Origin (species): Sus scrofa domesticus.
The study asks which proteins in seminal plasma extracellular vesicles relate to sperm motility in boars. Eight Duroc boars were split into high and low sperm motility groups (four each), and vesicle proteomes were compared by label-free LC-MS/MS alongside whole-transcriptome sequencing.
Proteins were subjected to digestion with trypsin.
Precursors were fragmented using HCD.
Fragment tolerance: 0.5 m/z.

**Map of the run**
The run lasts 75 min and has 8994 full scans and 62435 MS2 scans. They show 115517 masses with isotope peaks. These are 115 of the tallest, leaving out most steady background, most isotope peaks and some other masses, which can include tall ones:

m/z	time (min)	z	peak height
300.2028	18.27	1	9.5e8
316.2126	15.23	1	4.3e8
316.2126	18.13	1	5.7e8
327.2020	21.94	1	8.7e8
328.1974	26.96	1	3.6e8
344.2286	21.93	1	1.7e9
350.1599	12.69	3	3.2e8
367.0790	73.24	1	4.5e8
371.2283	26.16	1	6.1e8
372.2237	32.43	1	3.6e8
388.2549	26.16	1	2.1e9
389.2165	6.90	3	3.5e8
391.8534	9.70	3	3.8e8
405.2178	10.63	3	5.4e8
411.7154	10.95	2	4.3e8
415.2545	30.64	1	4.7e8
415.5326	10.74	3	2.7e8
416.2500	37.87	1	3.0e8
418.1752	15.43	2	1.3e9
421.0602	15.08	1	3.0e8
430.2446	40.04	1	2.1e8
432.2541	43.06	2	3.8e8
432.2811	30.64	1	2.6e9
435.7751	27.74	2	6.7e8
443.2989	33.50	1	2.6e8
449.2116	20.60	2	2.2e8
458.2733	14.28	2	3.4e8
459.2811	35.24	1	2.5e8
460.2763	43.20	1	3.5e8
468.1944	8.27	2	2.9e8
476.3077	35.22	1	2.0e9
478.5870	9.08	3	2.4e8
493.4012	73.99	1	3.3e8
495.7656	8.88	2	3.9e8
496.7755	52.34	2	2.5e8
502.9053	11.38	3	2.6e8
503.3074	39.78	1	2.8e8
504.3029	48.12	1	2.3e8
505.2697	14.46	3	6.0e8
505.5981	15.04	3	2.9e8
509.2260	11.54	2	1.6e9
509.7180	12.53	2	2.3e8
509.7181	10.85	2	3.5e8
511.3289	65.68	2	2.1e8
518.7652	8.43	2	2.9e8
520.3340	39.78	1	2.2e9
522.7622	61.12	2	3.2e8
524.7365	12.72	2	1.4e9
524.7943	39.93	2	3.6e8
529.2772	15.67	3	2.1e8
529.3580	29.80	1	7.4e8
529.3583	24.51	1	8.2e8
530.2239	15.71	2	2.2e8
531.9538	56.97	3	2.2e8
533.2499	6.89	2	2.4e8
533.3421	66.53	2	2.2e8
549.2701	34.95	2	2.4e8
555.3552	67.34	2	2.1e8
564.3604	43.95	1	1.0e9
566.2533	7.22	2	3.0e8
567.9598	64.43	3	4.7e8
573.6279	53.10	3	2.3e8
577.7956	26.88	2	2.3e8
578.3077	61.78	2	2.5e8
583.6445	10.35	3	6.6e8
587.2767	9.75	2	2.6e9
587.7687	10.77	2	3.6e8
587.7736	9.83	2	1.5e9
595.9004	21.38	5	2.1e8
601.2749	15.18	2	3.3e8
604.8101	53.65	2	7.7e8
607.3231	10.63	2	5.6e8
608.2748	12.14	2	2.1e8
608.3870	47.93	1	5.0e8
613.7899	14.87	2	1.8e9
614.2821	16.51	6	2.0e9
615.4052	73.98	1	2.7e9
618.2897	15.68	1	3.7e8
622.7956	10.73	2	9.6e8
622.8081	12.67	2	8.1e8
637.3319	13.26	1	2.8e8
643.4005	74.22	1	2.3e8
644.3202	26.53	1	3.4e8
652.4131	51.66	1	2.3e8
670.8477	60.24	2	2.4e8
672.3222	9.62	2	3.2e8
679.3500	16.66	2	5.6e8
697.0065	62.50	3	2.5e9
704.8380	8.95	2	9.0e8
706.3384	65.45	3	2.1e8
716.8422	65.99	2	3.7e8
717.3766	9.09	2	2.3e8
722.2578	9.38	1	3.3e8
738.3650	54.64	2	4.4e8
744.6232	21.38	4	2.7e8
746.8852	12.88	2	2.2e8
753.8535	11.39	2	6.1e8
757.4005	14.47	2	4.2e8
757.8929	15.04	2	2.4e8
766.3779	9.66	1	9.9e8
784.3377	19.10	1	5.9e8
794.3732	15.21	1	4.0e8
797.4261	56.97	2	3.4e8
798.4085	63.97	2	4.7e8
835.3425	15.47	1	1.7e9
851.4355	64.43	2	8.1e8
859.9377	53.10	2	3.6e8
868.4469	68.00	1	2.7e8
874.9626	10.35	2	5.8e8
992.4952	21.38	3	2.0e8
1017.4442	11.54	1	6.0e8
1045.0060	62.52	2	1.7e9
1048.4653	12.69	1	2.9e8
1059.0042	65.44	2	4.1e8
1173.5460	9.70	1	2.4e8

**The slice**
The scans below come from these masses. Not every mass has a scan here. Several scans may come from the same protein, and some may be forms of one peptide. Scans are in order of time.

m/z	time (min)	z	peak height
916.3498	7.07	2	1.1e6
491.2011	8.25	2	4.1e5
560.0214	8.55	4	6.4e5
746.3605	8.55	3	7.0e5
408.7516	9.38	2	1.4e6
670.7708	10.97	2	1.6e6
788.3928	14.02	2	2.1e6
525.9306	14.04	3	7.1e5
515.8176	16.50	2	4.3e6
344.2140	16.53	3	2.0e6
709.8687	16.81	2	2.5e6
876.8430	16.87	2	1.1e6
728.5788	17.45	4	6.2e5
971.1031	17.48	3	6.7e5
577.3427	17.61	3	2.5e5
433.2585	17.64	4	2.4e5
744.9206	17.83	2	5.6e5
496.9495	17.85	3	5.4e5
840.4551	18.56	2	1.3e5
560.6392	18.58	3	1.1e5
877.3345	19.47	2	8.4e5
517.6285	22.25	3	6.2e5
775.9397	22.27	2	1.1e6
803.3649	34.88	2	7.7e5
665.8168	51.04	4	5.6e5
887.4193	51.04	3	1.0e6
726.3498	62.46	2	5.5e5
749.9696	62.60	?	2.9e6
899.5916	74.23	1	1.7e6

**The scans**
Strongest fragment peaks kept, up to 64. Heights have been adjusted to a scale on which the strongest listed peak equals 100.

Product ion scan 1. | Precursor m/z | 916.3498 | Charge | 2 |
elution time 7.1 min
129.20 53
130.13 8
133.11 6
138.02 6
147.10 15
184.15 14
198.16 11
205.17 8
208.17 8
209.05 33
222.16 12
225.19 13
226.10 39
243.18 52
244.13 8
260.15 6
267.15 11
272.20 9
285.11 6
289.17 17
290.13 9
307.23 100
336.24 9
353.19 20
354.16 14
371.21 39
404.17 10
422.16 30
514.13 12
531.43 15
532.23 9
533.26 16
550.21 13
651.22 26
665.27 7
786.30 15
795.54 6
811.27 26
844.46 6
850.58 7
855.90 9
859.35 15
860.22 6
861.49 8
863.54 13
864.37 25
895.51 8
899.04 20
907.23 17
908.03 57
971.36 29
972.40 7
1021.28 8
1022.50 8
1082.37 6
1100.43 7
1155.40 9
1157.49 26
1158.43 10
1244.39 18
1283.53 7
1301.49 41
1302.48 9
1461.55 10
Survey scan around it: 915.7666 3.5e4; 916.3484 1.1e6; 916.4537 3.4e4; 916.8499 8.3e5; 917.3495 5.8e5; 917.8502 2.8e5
Interpreted peaks: {"147.10": "y1 +K", "307.23": "y2 +C(cam)", "422.16": "y3 +D", "550.21": "y4 +Q", "811.27": "y6 +C(cam)T", "971.36": "y7 +C(cam)", "1100.43": "y8 +E", "1157.49": "y9 +G", "1244.39": "y10 +S", "1301.49": "y11 +G", "1461.55": "y12 +C(cam)", "795.54": "y13^2 +Q", "859.35": "y14^2 +K", "243.18": "b2 +NK", "371.21": "b3 +Q", "531.43": "b4 +C(cam)", "861.49": "b8", "1021.28": "b9 +C(cam)", "129.20": "y1-H2O", "289.17": "y2-H2O", "404.17": "y3-H2O", "533.26": "y4-NH3", "1082.37": "y8-H2O", "1283.53": "y11-H2O", "786.30": "y13-H2O^2", "225.19": "b2-H2O", "226.10": "b2-NH3", "353.19": "b3-H2O", "514.13": "b4-NH3", "844.46": "b8-NH3", "651.22": "y5 or y11^2", "907.23": "precursor-H2O^2", "972.40": "y7 iso1", "1158.43": "y9 iso1", "1302.48": "y11 iso1"}
Peptide call: NKQC(cam)GSGEC(cam)C(cam)TQDC(cam)K
Confidence: 0.99
Protein: Disintegrin and metalloproteinase domain-containing protein 5-like (A0A5G2QTR7)

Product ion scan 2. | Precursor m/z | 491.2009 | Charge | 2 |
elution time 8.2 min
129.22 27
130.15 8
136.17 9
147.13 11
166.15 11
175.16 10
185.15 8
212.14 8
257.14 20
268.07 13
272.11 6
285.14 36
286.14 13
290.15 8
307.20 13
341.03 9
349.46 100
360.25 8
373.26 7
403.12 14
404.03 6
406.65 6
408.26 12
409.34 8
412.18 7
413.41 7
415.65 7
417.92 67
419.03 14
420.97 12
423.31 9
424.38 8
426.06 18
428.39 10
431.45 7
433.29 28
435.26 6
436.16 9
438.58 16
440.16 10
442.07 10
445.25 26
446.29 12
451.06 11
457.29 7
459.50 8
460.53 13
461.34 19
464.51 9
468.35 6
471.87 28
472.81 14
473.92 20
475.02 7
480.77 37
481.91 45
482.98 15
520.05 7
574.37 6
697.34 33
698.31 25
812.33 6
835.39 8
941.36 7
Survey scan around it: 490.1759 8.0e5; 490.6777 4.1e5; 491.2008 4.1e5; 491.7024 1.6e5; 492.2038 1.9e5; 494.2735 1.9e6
Interpreted peaks: {"147.13": "y1 +K", "307.20": "y2 +C(cam)", "408.26": "y3 +T", "697.34": "y5 +C(cam)E", "349.46": "y5^2", "417.92": "y6^2 +H", "285.14": "b2 +FH", "445.25": "b3 +C(cam)", "574.37": "b4 +E", "835.39": "b6 +TC(cam)", "129.22": "y1-H2O", "290.15": "y2-NH3", "257.14": "a2", "481.91": "precursor-H2O^2"}
Peptide call: FHC(cam)ETC(cam)K
Confidence: 0.95
Protein: LIM and SH3 domain protein 1 (LASP1, A0A8D0Z2X0)

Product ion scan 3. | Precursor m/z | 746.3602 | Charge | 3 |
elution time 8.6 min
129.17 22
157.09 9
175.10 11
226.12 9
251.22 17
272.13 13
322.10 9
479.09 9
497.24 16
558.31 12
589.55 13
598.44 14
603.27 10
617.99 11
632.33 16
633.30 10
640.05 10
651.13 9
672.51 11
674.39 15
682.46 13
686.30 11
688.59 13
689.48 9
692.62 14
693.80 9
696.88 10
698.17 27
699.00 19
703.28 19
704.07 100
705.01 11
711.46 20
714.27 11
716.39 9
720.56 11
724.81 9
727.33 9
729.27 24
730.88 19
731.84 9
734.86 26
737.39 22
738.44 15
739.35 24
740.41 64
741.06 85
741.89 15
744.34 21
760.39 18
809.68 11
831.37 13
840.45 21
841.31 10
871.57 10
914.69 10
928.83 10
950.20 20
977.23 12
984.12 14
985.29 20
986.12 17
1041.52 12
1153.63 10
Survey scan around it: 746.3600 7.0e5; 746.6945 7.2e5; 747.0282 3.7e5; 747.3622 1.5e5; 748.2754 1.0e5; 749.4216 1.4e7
Interpreted peaks: {"175.10": "y1 +R", "272.13": "y2 +P", "558.31": "y5 +TGK", "744.34": "y7 +GE", "729.27": "y15^2", "809.68": "y16^2 +C(cam)", "251.22": "b2 +(ac)-AH", "322.10": "b3 +A", "589.55": "b11^2", "617.99": "b12^2 +G", "840.45": "b17^2", "157.09": "y1-H2O", "727.33": "y7-NH3", "603.27": "b6-NH3", "740.41": "precursor-H2O^3"}
Peptide call: (ac)-AHAAARC(cam)PSGRGSGDGETGKPR
Confidence: 0.98
Protein: GDP-mannose 4,6 dehydratase (GMDS, A0A4X1SRH9)

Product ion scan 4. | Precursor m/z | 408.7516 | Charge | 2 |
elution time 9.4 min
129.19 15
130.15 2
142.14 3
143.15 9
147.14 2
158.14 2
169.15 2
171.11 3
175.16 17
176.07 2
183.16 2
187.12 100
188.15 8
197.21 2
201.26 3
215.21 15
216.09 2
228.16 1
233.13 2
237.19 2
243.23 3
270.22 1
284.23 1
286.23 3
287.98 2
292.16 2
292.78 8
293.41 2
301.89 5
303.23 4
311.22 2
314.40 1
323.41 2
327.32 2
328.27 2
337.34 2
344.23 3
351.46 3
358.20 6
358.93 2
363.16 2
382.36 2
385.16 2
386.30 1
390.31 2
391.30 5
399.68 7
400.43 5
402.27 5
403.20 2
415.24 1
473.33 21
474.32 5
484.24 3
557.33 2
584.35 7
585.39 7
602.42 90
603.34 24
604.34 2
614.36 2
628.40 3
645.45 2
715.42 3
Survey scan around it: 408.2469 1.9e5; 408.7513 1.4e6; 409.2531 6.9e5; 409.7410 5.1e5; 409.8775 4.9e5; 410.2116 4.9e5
Interpreted peaks: {"175.16": "y1 +R", "303.23": "y2 +K", "402.27": "y3 +V", "473.33": "y4 +A", "602.42": "y5 +E", "301.89": "y5^2", "715.42": "y6 +I", "358.20": "y6^2", "215.21": "b2 +TI", "344.23": "b3 +E", "286.23": "y2-NH3", "584.35": "y5-H2O", "585.39": "y5-NH3", "292.78": "y5-H2O^2", "187.12": "a2", "403.20": "y3 iso1", "474.32": "y4 iso1", "603.34": "y5 iso1"}
Peptide call: TIEAVKR
Confidence: 0.99
Protein: Tropomyosin 3 (TPM3, A0A0B8RZ16)

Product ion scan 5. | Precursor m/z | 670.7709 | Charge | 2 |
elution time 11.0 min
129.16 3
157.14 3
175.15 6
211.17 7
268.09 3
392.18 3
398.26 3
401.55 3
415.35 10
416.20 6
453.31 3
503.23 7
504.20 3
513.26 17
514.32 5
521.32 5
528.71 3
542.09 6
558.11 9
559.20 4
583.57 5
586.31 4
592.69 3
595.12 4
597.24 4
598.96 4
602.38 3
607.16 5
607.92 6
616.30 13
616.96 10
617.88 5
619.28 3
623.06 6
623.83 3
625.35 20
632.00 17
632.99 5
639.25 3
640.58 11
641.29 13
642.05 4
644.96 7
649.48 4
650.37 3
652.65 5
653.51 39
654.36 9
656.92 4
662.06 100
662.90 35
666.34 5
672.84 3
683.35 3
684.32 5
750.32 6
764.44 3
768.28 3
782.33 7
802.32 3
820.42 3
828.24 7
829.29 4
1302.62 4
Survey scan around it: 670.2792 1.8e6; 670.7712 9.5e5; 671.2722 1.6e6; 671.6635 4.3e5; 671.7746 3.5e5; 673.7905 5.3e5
Interpreted peaks: none
Peptide call: none found

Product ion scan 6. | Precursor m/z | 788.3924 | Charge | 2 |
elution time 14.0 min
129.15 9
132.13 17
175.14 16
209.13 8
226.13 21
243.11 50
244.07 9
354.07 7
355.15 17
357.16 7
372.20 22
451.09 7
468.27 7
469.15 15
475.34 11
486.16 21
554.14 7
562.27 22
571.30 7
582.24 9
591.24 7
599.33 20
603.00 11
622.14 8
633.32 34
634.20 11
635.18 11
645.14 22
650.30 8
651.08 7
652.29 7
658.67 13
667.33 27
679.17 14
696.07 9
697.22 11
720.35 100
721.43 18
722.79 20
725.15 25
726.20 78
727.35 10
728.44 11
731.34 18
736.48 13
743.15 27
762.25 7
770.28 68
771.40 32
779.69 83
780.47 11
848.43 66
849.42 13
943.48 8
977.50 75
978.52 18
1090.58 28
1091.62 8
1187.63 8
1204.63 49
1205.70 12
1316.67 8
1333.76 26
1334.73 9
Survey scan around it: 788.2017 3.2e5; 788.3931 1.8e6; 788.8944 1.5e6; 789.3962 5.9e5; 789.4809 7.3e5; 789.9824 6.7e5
Interpreted peaks: {"175.14": "y1 +R", "475.34": "y4 +SNV", "562.27": "y5 +S", "633.32": "y6 +A", "720.35": "y7 +S", "848.43": "y8 +K", "977.50": "y9 +E", "1090.58": "y10 +L", "1204.63": "y11 +N", "603.00": "y11^2", "1333.76": "y12 +E", "667.33": "y12^2", "731.34": "y13^2 +Q", "243.11": "b2 +NQ", "372.20": "b3 +E", "486.16": "b4 +N", "599.33": "b5 +L", "728.44": "b6 +E", "943.48": "b8 +KS", "1187.63": "y11-NH3", "1316.67": "y12-NH3", "226.13": "b2-NH3", "354.07": "b3-H2O", "355.15": "b3-NH3", "468.27": "b4-H2O", "469.15": "b4-NH3", "582.24": "b5-NH3", "571.30": "a5", "779.69": "precursor-H2O^2", "634.20": "y6 iso1", "721.43": "y7 iso1", "849.42": "y8 iso1", "978.52": "y9 iso1", "1091.62": "y10 iso1", "1205.70": "y11 iso1", "1334.73": "y12 iso1"}
Peptide call: NQENLEKSASSNVR
Confidence: 0.99
Protein: Proliferation-inducing protein 13 (C9H1orf21, A0A8D0XLX8)

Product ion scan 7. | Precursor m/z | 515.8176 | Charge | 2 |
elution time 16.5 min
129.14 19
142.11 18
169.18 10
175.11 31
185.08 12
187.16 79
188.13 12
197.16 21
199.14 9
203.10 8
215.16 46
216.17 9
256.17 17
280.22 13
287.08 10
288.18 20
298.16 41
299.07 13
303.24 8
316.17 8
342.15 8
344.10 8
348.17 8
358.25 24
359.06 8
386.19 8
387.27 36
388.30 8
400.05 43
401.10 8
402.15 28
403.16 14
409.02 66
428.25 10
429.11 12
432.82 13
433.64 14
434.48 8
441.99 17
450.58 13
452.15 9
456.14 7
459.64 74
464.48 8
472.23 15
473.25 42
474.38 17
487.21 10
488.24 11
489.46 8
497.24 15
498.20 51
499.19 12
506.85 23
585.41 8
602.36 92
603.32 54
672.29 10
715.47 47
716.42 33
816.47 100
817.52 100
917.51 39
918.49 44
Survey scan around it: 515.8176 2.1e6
Relative to scan 4, this peptide measures about 214.13 Da heavier. The peaks in common include scan 4's y1, y2, y3, y4, y5, y6 and y6^2. Moved by the same mass, divided by the ion's charge: that scan's y5^2 to 409.02 (y7^2 here).
Interpreted peaks: {"175.11": "y1 +R", "303.24": "y2 +K", "402.15": "y3 +V", "473.25": "y4 +A", "602.36": "y5 +E", "715.47": "y6 +I", "358.25": "y6^2", "816.47": "y7 +T", "409.02": "y7^2", "917.51": "y8 +T", "215.16": "b2 +IT", "316.17": "b3 +T", "456.14": "y4-NH3", "585.41": "y5-NH3", "197.16": "b2-H2O", "298.16": "b3-H2O", "187.16": "a2", "288.18": "a3", "506.85": "precursor-H2O^2", "474.38": "y4 iso1"}
Peptide call: ITTIEAVKR
Confidence: 0.99
Protein: Tropomyosin 3 (TPM3, A0A0B8RZ16)

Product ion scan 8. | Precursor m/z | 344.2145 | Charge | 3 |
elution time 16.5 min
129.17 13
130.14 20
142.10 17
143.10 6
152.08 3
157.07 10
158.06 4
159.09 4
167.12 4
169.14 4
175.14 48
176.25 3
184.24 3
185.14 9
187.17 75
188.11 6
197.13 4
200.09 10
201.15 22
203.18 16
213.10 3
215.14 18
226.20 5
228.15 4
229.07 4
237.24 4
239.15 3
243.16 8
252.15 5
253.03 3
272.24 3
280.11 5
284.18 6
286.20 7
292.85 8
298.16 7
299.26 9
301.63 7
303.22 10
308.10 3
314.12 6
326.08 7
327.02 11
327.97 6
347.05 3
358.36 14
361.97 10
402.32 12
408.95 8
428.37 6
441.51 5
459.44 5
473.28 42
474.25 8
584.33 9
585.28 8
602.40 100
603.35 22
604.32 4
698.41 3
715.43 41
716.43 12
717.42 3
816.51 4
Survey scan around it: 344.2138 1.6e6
Same neutral mass as scan 7, at another charge and at about the same time. Shared peaks include scan 7's y2, y3, y4, y5, y6, y6^2, y7 and y7^2.
Interpreted peaks: {"175.14": "y1 +R", "303.22": "y2 +K", "402.32": "y3 +V", "473.28": "y4 +A", "237.24": "y4^2", "602.40": "y5 +E", "715.43": "y6 +I", "358.36": "y6^2", "816.51": "y7 +T", "408.95": "y7^2", "459.44": "y8^2 +T", "215.14": "b2 +IT", "157.07": "y1-H2O", "286.20": "y2-NH3", "584.33": "y5-H2O", "292.85": "y5-H2O^2", "197.13": "b2-H2O", "298.16": "b3-H2O", "187.17": "a2", "474.25": "y4 iso1", "603.35": "y5 iso1", "716.43": "y6 iso1"}
Peptide call: ITTIEAVKR
Confidence: 0.99
Protein: Tropomyosin 3 (TPM3, A0A0B8RZ16)

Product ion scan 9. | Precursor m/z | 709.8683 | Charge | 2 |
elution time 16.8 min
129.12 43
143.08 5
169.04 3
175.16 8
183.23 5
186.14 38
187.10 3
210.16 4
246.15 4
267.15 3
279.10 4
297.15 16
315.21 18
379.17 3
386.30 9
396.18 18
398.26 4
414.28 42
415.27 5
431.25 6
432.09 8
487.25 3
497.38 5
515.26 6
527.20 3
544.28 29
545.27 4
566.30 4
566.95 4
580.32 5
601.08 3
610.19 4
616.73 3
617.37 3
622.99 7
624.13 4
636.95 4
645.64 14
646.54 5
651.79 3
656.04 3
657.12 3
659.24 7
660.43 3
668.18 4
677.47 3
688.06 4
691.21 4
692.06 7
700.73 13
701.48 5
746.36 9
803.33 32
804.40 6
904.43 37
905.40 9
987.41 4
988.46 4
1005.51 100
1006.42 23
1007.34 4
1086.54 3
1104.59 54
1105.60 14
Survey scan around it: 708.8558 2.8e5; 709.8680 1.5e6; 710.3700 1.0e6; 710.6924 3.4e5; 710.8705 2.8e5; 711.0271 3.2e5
Interpreted peaks: {"175.16": "y1 +R", "246.15": "y2 +A", "431.25": "y4 +GQ", "544.28": "y5 +I", "659.24": "y6 +D", "746.36": "y7 +S", "803.33": "y8 +G", "904.43": "y9 +T", "1005.51": "y10 +T", "1104.59": "y11 +V", "645.64": "y13^2 +GK", "187.10": "b2 +(ac)-SG", "315.21": "b3 +K", "414.28": "b4 +V", "515.26": "b5 +T", "527.20": "y5-NH3", "987.41": "y10-H2O", "1086.54": "y11-H2O", "169.04": "b2-H2O", "297.15": "b3-H2O", "396.18": "b4-H2O", "497.38": "b5-H2O", "386.30": "a4", "487.25": "a5", "700.73": "precursor-H2O^2", "415.27": "b4 iso1", "545.27": "y5 iso1", "660.43": "y6 iso1", "804.40": "y8 iso1", "905.40": "y9 iso1", "1006.42": "y10 iso1", "1105.60": "y11 iso1"}
Peptide call: (ac)-SGKVTTGSDIGQAR
Confidence: 0.99
Protein: Guanine nucleotide-binding protein subunit gamma (A0A8D1Y655)

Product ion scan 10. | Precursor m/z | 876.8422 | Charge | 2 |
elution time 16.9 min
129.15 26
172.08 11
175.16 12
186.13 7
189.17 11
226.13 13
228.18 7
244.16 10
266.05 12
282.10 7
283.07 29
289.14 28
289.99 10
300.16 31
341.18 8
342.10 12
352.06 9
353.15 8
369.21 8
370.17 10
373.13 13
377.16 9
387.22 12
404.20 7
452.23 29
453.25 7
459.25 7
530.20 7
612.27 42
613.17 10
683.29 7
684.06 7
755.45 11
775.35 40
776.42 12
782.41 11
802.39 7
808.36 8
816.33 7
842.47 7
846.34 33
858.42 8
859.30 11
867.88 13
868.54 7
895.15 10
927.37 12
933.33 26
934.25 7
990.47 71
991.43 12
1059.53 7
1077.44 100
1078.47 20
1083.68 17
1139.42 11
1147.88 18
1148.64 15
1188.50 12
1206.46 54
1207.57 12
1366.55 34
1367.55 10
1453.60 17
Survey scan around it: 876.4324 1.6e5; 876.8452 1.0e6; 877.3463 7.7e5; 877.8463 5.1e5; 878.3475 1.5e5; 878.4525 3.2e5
Interpreted peaks: {"175.16": "y1 +R", "289.14": "y3 +GG", "452.23": "y4 +Y", "612.27": "y5 +C(cam)", "775.35": "y6 +Y", "846.34": "y7 +A", "933.33": "y8 +S", "990.47": "y9 +G", "1077.44": "y10 +S", "1206.46": "y11 +E", "1366.55": "y12 +C(cam)", "684.06": "y12^2", "1453.60": "y13 +S", "172.08": "b2 +NG", "300.16": "b3 +Q", "387.22": "b4 +S", "1059.53": "y10-H2O", "1188.50": "y11-H2O", "782.41": "y14-H2O^2", "282.10": "b3-H2O", "283.07": "b3-NH3", "369.21": "b4-H2O", "370.17": "b4-NH3", "530.20": "b5-NH3", "802.39": "b8-H2O", "867.88": "precursor-H2O^2", "453.25": "y4 iso1", "613.17": "y5 iso1", "776.42": "y6 iso1", "934.25": "y8 iso1", "991.43": "y9 iso1", "1078.47": "y10 iso1", "1207.57": "y11 iso1", "1367.55": "y12 iso1"}
Peptide call: NGQSC(cam)ESGSAYC(cam)YGGR
Confidence: 0.99
Protein: Disintegrin and metalloproteinase domain-containing protein 5-like (A0A5G2QTR7)

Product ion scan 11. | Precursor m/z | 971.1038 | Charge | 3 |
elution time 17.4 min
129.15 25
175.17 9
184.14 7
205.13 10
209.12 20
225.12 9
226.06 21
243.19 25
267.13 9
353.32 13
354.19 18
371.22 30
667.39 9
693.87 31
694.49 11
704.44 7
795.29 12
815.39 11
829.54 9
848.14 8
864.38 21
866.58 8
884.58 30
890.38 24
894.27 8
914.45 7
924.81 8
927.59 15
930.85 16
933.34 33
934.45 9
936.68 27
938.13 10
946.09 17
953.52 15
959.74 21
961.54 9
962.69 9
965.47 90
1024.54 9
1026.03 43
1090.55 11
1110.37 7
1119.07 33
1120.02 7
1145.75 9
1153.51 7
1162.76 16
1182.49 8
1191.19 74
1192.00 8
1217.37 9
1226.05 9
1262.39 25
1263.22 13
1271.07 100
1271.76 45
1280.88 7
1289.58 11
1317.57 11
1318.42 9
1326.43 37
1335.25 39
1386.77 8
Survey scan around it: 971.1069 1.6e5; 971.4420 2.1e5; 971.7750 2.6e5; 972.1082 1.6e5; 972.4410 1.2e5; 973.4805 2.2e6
Against scan 1, the neutral mass is about 1079.60 Da heavier. Recurring here: scan 1's b2 and b3. Moved by the same mass, divided by the ion's charge: that scan's y2 to 1386.77 (y11 here), y13^2 to 1335.25 (y22^2 here).
Interpreted peaks: {"175.17": "y1 +R", "829.54": "y7", "1386.77": "y11", "693.87": "y11^2", "815.39": "y13^2 +QD", "946.09": "y15^2 +C(cam)T", "1026.03": "y16^2 +C(cam)", "1119.07": "y18^2 +GE", "1162.76": "y19^2 +S", "1191.19": "y20^2 +G", "1271.07": "y21^2 +C(cam)", "1335.25": "y22^2 +Q", "933.34": "y23^3 +K", "243.19": "b2 +NK", "371.22": "b3 +Q", "226.06": "b2-NH3", "353.32": "b3-H2O", "354.19": "b3-NH3", "704.44": "a7", "1090.55": "y17^2 or b18^2", "965.47": "precursor-H2O^3"}
Peptide call: NKQC(cam)GSGEC(cam)C(cam)TQDC(cam)KIRPANVIC(cam)R
Confidence: 0.99
Protein: Disintegrin and metalloproteinase domain-containing protein 5-like (A0A5G2QTR7)

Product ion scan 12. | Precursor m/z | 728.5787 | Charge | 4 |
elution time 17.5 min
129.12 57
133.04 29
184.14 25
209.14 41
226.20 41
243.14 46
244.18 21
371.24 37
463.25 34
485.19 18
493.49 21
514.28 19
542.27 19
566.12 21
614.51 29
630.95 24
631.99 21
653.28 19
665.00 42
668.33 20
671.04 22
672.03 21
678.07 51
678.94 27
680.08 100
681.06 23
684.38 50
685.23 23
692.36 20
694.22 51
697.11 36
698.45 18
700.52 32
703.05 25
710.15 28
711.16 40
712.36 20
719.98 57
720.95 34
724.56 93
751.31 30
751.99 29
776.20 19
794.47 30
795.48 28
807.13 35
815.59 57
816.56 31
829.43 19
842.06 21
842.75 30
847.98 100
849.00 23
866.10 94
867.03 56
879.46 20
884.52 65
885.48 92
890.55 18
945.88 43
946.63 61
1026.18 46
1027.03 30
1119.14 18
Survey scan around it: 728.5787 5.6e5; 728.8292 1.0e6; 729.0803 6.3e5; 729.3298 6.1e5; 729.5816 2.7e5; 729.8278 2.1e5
Same neutral mass as scan 11, in a different charge state and at about the same time. Shared peaks include scan 11's b2, b3, y7, y13^2, y15^2, y16^2 and y18^2.
Interpreted peaks: {"829.43": "y7", "493.49": "y8^2 +R", "815.59": "y13^2", "866.10": "y14^2 +T", "945.88": "y15^2 +C(cam)", "1026.18": "y16^2 +C(cam)", "684.38": "y16^3", "1119.14": "y18^2 +GE", "794.47": "y20^3 +GS", "847.98": "y21^3 +C(cam)", "890.55": "y22^3 +Q", "243.14": "b2 +NK", "371.24": "b3 +Q", "514.28": "b4-NH3", "751.31": "y12^2 or b19^3"}
Peptide call: NKQC(cam)GSGEC(cam)C(cam)TQDC(cam)KIRPANVIC(cam)R
Confidence: 0.99
Protein: Disintegrin and metalloproteinase domain-containing protein 5-like (A0A5G2QTR7)

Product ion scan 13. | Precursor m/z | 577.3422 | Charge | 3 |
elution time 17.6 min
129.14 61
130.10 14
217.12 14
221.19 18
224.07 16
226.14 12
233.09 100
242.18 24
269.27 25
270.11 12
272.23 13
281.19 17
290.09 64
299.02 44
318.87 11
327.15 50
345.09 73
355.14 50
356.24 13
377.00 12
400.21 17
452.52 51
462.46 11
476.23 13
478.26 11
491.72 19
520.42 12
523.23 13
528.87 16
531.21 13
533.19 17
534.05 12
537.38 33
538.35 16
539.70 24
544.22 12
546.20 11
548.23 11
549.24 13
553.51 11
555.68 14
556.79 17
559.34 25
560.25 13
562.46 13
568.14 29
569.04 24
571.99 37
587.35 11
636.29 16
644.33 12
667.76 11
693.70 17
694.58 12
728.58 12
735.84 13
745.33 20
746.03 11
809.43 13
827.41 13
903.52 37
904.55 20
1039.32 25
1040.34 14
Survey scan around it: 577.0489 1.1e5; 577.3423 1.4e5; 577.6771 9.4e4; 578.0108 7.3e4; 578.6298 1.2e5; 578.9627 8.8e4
Interpreted peaks: {"272.23": "y2 +PR", "400.21": "y3 +Q", "537.38": "y4 +H", "269.27": "y4^2", "636.29": "y5 +V", "318.87": "y5^2", "903.52": "y8 +PGL", "452.52": "y8^2", "745.33": "y13^2", "242.18": "b2 +LK", "827.41": "b7", "548.23": "b10^2 +PGL", "809.43": "y14^2 or b7-H2O", "538.35": "y4 iso1", "904.55": "y8 iso1"}
Peptide call: LKTNKEIPGLVHQPR
Confidence: 0.99
Protein: Proliferation-inducing protein 13 (C9H1orf21, A0A8D0XLX8)

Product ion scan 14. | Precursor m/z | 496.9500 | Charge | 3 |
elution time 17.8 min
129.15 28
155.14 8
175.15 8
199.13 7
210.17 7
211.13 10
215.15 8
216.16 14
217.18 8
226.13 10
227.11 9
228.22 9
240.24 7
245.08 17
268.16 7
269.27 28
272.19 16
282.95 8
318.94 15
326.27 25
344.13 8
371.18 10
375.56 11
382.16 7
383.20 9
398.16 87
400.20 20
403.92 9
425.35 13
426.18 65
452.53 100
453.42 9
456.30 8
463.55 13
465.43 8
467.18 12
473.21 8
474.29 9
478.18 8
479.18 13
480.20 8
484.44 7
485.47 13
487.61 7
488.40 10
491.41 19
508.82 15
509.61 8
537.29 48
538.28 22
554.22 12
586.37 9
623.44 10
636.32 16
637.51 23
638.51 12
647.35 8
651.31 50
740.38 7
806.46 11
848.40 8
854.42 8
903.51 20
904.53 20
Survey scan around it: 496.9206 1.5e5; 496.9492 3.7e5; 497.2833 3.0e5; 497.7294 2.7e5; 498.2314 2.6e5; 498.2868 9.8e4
Against scan 13, this peptide measures about 241.18 Da lighter. Recurring here: that scan's y2, y3, y4, y4^2, y5, y8 and y8^2. Moved by the same mass: scan 13's b7 to 586.37 (b5 here).
Interpreted peaks: {"175.15": "y1 +R", "272.19": "y2 +P", "400.20": "y3 +Q", "537.29": "y4 +H", "269.27": "y4^2", "636.32": "y5 +V", "375.56": "y6^2 +L", "806.46": "y7 +G", "403.92": "y7^2", "903.51": "y8 +P", "452.53": "y8^2", "508.82": "y9^2 +I", "637.51": "y11^2 +KE", "463.55": "y12^3 +N", "216.16": "b2 +TN", "344.13": "b3 +K", "473.21": "b4 +E", "586.37": "b5 +I", "740.38": "b7 +PG", "371.18": "b7^2", "383.20": "y3-NH3", "199.13": "b2-NH3", "326.27": "b3-H2O", "456.30": "b4-NH3", "538.28": "y4 iso1"}
Peptide call: TNKEIPGLVHQPR
Confidence: 0.99
Protein: Proliferation-inducing protein 13 (C9H1orf21, A0A8D0XLX8)

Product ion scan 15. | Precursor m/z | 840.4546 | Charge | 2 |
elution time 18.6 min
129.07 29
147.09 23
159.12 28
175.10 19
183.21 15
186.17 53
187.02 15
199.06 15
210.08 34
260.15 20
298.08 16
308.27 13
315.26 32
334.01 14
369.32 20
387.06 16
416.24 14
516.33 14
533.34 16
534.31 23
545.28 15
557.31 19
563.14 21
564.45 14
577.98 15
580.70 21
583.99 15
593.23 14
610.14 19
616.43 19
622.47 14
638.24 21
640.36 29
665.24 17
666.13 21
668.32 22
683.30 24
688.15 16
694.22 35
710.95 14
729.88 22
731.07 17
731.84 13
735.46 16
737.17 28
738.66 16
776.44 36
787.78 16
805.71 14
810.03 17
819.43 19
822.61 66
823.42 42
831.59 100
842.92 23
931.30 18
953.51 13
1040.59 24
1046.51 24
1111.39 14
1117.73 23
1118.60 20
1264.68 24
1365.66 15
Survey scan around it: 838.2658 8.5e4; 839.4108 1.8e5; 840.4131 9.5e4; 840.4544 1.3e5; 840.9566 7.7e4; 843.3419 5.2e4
Interpreted peaks: {"147.09": "y1 +K", "260.15": "y2 +L", "931.30": "y8", "1046.51": "y9 +D", "1117.73": "y10 +A", "1264.68": "y11 +F", "1365.66": "y12 +T", "683.30": "y12^2", "315.26": "b3 +SVQ", "416.24": "b4 +T", "563.14": "b5 +F", "129.07": "y1-H2O", "298.08": "b3-NH3", "545.28": "b5-H2O", "616.43": "b6-H2O", "159.12": "a2", "831.59": "precursor-H2O^2", "1118.60": "y10 iso1"}
Peptide call: SVQTFADKSKQEALK
Confidence: 0.99
Protein: F-actin-capping protein subunit beta (CAPZB, A0PFK7)

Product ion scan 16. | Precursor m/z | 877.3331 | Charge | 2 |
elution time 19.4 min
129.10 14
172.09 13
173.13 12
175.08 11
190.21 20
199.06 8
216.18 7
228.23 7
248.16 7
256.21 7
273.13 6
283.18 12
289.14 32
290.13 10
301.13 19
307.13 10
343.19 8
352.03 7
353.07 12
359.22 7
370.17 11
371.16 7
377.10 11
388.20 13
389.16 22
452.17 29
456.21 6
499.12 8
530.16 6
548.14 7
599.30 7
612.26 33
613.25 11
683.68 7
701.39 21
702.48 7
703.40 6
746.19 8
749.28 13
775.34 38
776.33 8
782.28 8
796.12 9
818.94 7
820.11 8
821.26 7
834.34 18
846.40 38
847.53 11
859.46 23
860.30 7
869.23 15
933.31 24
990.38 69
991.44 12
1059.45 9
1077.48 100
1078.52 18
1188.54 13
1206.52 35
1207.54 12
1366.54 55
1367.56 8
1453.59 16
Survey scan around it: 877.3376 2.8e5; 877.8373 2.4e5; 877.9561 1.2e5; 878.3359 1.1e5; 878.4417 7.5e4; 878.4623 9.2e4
Against scan 10, the neutral mass is about 0.98 Da heavier. Shared peaks include that scan's y7, y8, y9, y10, y11, y12, y12^2 and y13.
Interpreted peaks: {"175.08": "y1 +R", "289.14": "y3 +GG", "452.17": "y4 +Y", "612.26": "y5 +C(cam)", "775.34": "y6 +Y", "846.40": "y7 +A", "933.31": "y8 +S", "990.38": "y9 +G", "1077.48": "y10 +S", "1206.52": "y11 +E", "1366.54": "y12 +C(cam)", "683.68": "y12^2", "1453.59": "y13 +S", "820.11": "y15^2 +GQ", "301.13": "b3 +N(deam)GQ", "388.20": "b4 +S", "548.14": "b5 +C(cam)", "821.26": "b8 +ESG", "1059.45": "y10-H2O", "1188.54": "y11-H2O", "782.28": "y14-H2O^2", "283.18": "b3-H2O", "370.17": "b4-H2O", "530.16": "b5-H2O", "746.19": "b7-H2O", "273.13": "a3", "613.25": "y5 iso1", "776.33": "y6 iso1", "847.53": "y7 iso1", "991.44": "y9 iso1", "1078.52": "y10 iso1", "1207.54": "y11 iso1", "1367.56": "y12 iso1"}
Peptide call: N(deam)GQSC(cam)ESGSAYC(cam)YGGR
Confidence: 0.95
Other contenders: NGQ(deam)SC(cam)ESGSAYC(cam)YGGR - 0.05
Protein: Disintegrin and metalloproteinase domain-containing protein 5-like (A0A5G2QTR7)

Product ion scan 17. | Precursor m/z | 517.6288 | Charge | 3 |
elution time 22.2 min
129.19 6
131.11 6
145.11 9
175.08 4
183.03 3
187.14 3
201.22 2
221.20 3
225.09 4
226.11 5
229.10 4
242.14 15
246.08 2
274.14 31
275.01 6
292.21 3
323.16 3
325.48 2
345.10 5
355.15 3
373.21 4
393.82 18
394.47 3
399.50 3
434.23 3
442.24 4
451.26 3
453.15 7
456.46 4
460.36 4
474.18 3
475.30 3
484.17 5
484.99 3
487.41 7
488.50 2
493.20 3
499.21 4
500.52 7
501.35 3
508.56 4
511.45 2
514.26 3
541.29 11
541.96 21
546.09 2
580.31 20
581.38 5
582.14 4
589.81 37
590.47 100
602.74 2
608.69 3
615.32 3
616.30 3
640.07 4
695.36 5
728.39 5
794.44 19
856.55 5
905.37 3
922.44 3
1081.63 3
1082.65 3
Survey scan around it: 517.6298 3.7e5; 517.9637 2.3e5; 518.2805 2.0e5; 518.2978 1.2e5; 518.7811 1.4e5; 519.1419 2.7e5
Interpreted peaks: {"175.08": "y1 +R", "487.41": "y4 +ALQ", "615.32": "y5 +Q", "728.39": "y6 +L", "856.55": "y7 +K", "1081.63": "y9 +PQ", "541.29": "y9^2", "589.81": "y10^2 +P", "393.82": "y10^3", "145.11": "b2 +SG", "274.14": "b3 +E", "373.21": "b4 +V", "695.36": "b7 +PPQ", "355.15": "b4-H2O", "488.50": "y4 iso1"}
Peptide call: SGEVPPQKLQALQR
Confidence: 0.99
Protein: Lin-7 homolog C, crumbs cell polarity complex component (A0A4X1SXP2)

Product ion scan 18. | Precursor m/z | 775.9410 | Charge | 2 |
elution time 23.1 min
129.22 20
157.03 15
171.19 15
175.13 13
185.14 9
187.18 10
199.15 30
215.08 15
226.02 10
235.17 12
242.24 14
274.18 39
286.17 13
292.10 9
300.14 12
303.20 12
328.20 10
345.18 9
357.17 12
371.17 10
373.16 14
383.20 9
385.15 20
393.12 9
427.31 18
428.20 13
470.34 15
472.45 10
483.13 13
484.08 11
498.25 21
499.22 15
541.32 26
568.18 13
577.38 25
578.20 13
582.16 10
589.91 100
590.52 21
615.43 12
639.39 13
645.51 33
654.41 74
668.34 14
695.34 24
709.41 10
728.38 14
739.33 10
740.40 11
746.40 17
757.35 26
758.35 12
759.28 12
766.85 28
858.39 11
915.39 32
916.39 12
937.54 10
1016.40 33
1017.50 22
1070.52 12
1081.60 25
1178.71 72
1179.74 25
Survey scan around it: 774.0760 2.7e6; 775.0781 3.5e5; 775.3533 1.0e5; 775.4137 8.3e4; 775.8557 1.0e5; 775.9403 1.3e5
Same neutral mass as scan 17, in a different charge state. Recurring here: scan 17's b4, b7, y1, y5, y6, y9, y9^2 and y10^2.
Interpreted peaks: {"175.13": "y1 +R", "303.20": "y2 +Q", "615.43": "y5 +QAL", "728.38": "y6 +L", "1081.60": "y9 +PQK", "541.32": "y9^2", "1178.71": "y10 +P", "589.91": "y10^2", "639.39": "y11^2 +V", "274.18": "b3 +SGE", "373.16": "b4 +V", "695.34": "b7 +PPQ", "157.03": "y1-H2O", "286.17": "y2-NH3", "345.18": "a4", "470.34": "b5 or y4-NH3", "766.85": "precursor-H2O^2", "1179.74": "y10 iso1"}
Peptide call: SGEVPPQKLQALQR
Confidence: 0.99
Protein: Lin-7 homolog C, crumbs cell polarity complex component (A0A4X1SXP2)

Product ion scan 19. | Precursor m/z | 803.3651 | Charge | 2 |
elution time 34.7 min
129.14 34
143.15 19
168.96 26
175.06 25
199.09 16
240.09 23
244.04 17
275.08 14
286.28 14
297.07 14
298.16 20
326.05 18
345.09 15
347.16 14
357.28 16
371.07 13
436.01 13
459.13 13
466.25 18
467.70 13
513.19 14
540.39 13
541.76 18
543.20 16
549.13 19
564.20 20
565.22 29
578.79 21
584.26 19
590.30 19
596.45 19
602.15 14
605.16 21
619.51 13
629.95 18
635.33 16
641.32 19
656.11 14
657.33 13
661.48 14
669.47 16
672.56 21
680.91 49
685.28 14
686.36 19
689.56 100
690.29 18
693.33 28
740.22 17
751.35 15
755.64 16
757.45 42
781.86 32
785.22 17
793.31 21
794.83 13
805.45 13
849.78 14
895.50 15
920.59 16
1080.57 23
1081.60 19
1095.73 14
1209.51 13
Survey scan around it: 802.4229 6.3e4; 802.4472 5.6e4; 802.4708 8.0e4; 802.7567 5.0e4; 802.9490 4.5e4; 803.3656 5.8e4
Interpreted peaks: {"175.06": "y1 +R", "466.25": "y3 +MC(cam)", "565.22": "y4 +V", "693.33": "y5 +K", "920.59": "y7 +NI", "1080.57": "y8 +C(cam)", "1209.51": "y9 +E", "689.56": "y11^2 +PA", "326.05": "b3 +(ac)-ADP", "686.36": "b6 +AEC(cam)", "298.16": "a3", "1081.60": "y8 iso1"}
Peptide call: (ac)-ADPAEC(cam)NIKVMC(cam)R
Confidence: 0.99
Protein: Kinesin-like protein (KIF5B, F1RWC5)

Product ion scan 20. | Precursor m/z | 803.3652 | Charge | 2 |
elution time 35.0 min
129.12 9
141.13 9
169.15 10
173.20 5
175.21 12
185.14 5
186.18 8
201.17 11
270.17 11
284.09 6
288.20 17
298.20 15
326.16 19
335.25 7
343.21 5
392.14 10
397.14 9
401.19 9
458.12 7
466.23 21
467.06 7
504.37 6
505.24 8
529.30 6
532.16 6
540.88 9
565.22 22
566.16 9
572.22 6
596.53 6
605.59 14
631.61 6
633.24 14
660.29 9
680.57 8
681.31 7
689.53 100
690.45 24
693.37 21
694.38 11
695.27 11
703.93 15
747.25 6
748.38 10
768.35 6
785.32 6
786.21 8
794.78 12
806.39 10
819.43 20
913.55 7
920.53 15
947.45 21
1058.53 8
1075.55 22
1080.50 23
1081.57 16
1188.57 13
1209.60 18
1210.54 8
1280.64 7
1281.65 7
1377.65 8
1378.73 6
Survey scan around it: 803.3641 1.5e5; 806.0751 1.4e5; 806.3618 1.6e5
The same precursor as scan 19 and at about the same time. Shared peaks include that scan's y1, y3, y4, y5, y7, y8, y9 and y11^2.
Interpreted peaks: {"175.21": "y1 +R", "335.25": "y2 +C(cam)", "466.23": "y3 +M", "565.22": "y4 +V", "693.37": "y5 +K", "806.39": "y6 +I", "920.53": "y7 +N", "1080.50": "y8 +C(cam)", "540.88": "y8^2", "1209.60": "y9 +E", "605.59": "y9^2", "1280.64": "y10 +A", "1377.65": "y11 +P", "689.53": "y11^2", "326.16": "b3 +(ac)-ADP", "397.14": "b4 +A", "913.55": "b8", "201.17": "a2", "298.20": "a3", "467.06": "y3 iso1", "566.16": "y4 iso1", "694.38": "y5 iso1", "1081.57": "y8 iso1", "1210.54": "y9 iso1", "1281.65": "y10 iso1", "1378.73": "y11 iso1"}
Peptide call: (ac)-ADPAEC(cam)NIKVMC(cam)R
Confidence: 0.99
Protein: Kinesin-like protein (KIF5B, F1RWC5)

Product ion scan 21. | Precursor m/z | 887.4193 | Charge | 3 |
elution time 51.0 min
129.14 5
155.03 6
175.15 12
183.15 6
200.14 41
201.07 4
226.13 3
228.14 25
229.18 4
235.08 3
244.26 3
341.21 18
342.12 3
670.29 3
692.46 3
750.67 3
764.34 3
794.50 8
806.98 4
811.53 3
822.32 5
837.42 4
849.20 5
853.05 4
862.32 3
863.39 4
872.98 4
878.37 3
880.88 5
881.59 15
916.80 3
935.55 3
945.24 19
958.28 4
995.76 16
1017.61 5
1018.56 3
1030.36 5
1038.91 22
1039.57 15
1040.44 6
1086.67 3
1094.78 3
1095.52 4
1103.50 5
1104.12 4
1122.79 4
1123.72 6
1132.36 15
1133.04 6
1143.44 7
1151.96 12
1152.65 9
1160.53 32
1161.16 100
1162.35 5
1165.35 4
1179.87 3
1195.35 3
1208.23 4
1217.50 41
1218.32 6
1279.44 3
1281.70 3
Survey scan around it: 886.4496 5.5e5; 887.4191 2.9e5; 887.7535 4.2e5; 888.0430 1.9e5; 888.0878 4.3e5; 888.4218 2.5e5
Interpreted peaks: {"175.15": "y1 +R", "1017.61": "y8", "837.42": "y13^2", "880.88": "y14^2 +S", "945.24": "y16^2 +GA", "995.76": "y17^2 +T", "1038.91": "y18^2 +S", "1103.50": "y19^2 +E", "1132.36": "y20^2 +G", "1160.53": "y21^2 +G", "1217.50": "y22^2 +I", "228.14": "b2 +NL", "341.21": "b3 +I", "822.32": "b16^2", "200.14": "a2", "1151.96": "y21-NH3^2 or y21-H2O^2", "1018.56": "y8 iso1"}
Peptide call: NLIGGESTGASFSC(cam)FDEINSRKDR
Confidence: 0.99
Protein: Disintegrin and metalloproteinase domain-containing protein 5-like (A0A5G2QTR7)

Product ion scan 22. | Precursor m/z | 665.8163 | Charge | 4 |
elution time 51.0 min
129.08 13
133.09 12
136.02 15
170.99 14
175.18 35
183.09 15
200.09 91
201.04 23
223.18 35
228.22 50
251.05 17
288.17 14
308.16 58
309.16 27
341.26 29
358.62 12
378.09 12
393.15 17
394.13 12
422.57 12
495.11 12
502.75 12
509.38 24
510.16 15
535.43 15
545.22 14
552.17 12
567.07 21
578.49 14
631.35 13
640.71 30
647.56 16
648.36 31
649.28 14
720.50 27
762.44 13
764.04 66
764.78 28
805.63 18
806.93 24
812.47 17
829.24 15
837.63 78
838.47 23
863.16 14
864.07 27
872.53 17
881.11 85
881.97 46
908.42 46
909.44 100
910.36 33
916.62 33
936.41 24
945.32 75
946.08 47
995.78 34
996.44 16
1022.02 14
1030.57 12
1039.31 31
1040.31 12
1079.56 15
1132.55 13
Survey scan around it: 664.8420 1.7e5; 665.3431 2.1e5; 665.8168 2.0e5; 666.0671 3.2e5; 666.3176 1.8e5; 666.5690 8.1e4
The same neutral mass as scan 21, in a different charge state and at about the same time. Shared peaks include scan 21's b2, b3, y1, y13^2, y14^2, y16^2, y17^2 and y18^2.
Interpreted peaks: {"175.18": "y1 +R", "509.38": "y8^2", "1132.55": "y9 +D", "720.50": "y11^2 +C(cam)F", "764.04": "y12^2 +S", "837.63": "y13^2 +F", "881.11": "y14^2 +S", "916.62": "y15^2 +A", "945.32": "y16^2 +G", "995.78": "y17^2 +T", "1039.31": "y18^2 +S", "228.22": "b2 +NL", "341.26": "b3 +I", "764.78": "b15^2", "812.47": "b9-NH3", "200.09": "a2"}
Peptide call: NLIGGESTGASFSC(cam)FDEINSRKDR
Confidence: 0.99
Protein: Disintegrin and metalloproteinase domain-containing protein 5-like (A0A5G2QTR7)

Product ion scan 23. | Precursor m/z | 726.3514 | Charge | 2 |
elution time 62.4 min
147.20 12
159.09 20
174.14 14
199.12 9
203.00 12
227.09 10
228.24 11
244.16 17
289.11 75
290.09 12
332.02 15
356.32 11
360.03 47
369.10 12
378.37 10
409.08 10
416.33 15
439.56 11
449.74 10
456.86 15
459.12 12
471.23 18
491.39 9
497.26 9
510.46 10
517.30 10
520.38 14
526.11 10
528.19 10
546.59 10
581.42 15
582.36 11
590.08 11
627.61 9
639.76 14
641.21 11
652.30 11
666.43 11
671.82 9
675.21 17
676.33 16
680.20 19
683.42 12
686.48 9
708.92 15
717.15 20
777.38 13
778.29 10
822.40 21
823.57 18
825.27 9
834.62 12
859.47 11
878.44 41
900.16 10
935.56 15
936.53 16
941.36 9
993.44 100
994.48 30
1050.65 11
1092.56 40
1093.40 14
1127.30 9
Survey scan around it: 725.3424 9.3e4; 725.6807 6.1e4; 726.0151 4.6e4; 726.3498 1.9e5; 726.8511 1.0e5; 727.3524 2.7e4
Interpreted peaks: {"416.33": "y3 +KLR", "676.33": "y5 +ME", "777.38": "y6 +T", "878.44": "y7 +T", "993.44": "y8 +D", "497.26": "y8^2", "1092.56": "y9 +V", "174.14": "b1 +(ac)-M", "289.11": "b2 +D", "360.03": "b3 +A", "459.12": "b4 +V", "675.21": "b6 +DT", "332.02": "a3", "639.76": "y11^2 or b11^2", "994.48": "y8 iso1", "1093.40": "y9 iso1"}
Peptide call: (ac)-MDAVDTTMEKLR
Confidence: 0.99
Protein: Calcyphosin (CAPS, A0A8D0JQJ6)

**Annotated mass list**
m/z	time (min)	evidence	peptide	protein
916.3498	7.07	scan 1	NKQC(cam)GSGEC(cam)C(cam)TQDC(cam)K	Disintegrin and metalloproteinase domain-containing protein 5-like (A0A5G2QTR7)
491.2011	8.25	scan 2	FHC(cam)ETC(cam)K	LASP1
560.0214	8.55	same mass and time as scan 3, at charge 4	(ac)-AHAAARC(cam)PSGRGSGDGETGKPR	GMDS
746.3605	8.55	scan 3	(ac)-AHAAARC(cam)PSGRGSGDGETGKPR	GMDS
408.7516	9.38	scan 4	TIEAVKR	TPM3
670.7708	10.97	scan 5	unassigned	-
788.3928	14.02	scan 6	NQENLEKSASSNVR	C9H1orf21
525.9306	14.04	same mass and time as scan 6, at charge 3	NQENLEKSASSNVR	C9H1orf21
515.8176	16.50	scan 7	ITTIEAVKR	TPM3
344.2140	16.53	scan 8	ITTIEAVKR	TPM3
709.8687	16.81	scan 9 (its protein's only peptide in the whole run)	(ac)-SGKVTTGSDIGQAR	Guanine nucleotide-binding protein subunit gamma (A0A8D1Y655) (rests on one peptide)
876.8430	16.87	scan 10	NGQSC(cam)ESGSAYC(cam)YGGR	Disintegrin and metalloproteinase domain-containing protein 5-like (A0A5G2QTR7)
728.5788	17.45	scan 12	NKQC(cam)GSGEC(cam)C(cam)TQDC(cam)KIRPANVIC(cam)R	Disintegrin and metalloproteinase domain-containing protein 5-like (A0A5G2QTR7)
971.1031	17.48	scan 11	NKQC(cam)GSGEC(cam)C(cam)TQDC(cam)KIRPANVIC(cam)R	Disintegrin and metalloproteinase domain-containing protein 5-like (A0A5G2QTR7)
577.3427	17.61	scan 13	LKTNKEIPGLVHQPR	C9H1orf21
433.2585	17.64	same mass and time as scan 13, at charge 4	LKTNKEIPGLVHQPR	C9H1orf21
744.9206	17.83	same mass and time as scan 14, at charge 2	TNKEIPGLVHQPR	C9H1orf21
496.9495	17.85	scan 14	TNKEIPGLVHQPR	C9H1orf21
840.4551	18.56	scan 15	SVQTFADKSKQEALK	CAPZB
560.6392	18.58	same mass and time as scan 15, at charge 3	SVQTFADKSKQEALK	CAPZB
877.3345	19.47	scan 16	N(deam)GQSC(cam)ESGSAYC(cam)YGGR (site uncertain)	Disintegrin and metalloproteinase domain-containing protein 5-like (A0A5G2QTR7)
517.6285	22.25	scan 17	SGEVPPQKLQALQR	Lin-7 homolog C, crumbs cell polarity complex component (A0A4X1SXP2)
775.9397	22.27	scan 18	SGEVPPQKLQALQR	Lin-7 homolog C, crumbs cell polarity complex component (A0A4X1SXP2)
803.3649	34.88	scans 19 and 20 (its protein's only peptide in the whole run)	(ac)-ADPAEC(cam)NIKVMC(cam)R	KIF5B (rests on one peptide)
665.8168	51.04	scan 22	NLIGGESTGASFSC(cam)FDEINSRKDR	Disintegrin and metalloproteinase domain-containing protein 5-like (A0A5G2QTR7)
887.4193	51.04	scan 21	NLIGGESTGASFSC(cam)FDEINSRKDR	Disintegrin and metalloproteinase domain-containing protein 5-like (A0A5G2QTR7)
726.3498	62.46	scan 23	(ac)-MDAVDTTMEKLR	CAPS
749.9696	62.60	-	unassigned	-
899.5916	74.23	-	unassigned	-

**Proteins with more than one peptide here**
- Scans 1, 10, 11, 12, 16, 21 and 22: 4 peptides of Disintegrin and metalloproteinase domain-containing protein 5-like (A0A5G2QTR7). These scans cover residues 422-445, 472-487 and 497-520 of its 764 residues.
- Scans 4, 7 and 8: 2 peptides of Tropomyosin 3 (TPM3, A0A0B8RZ16). These scans cover residues 4-12 of its 248 residues.
- Scans 6, 13 and 14: 3 peptides of Proliferation-inducing protein 13 (C9H1orf21, A0A8D0XLX8). These scans cover residues 59-87 of its 177 residues.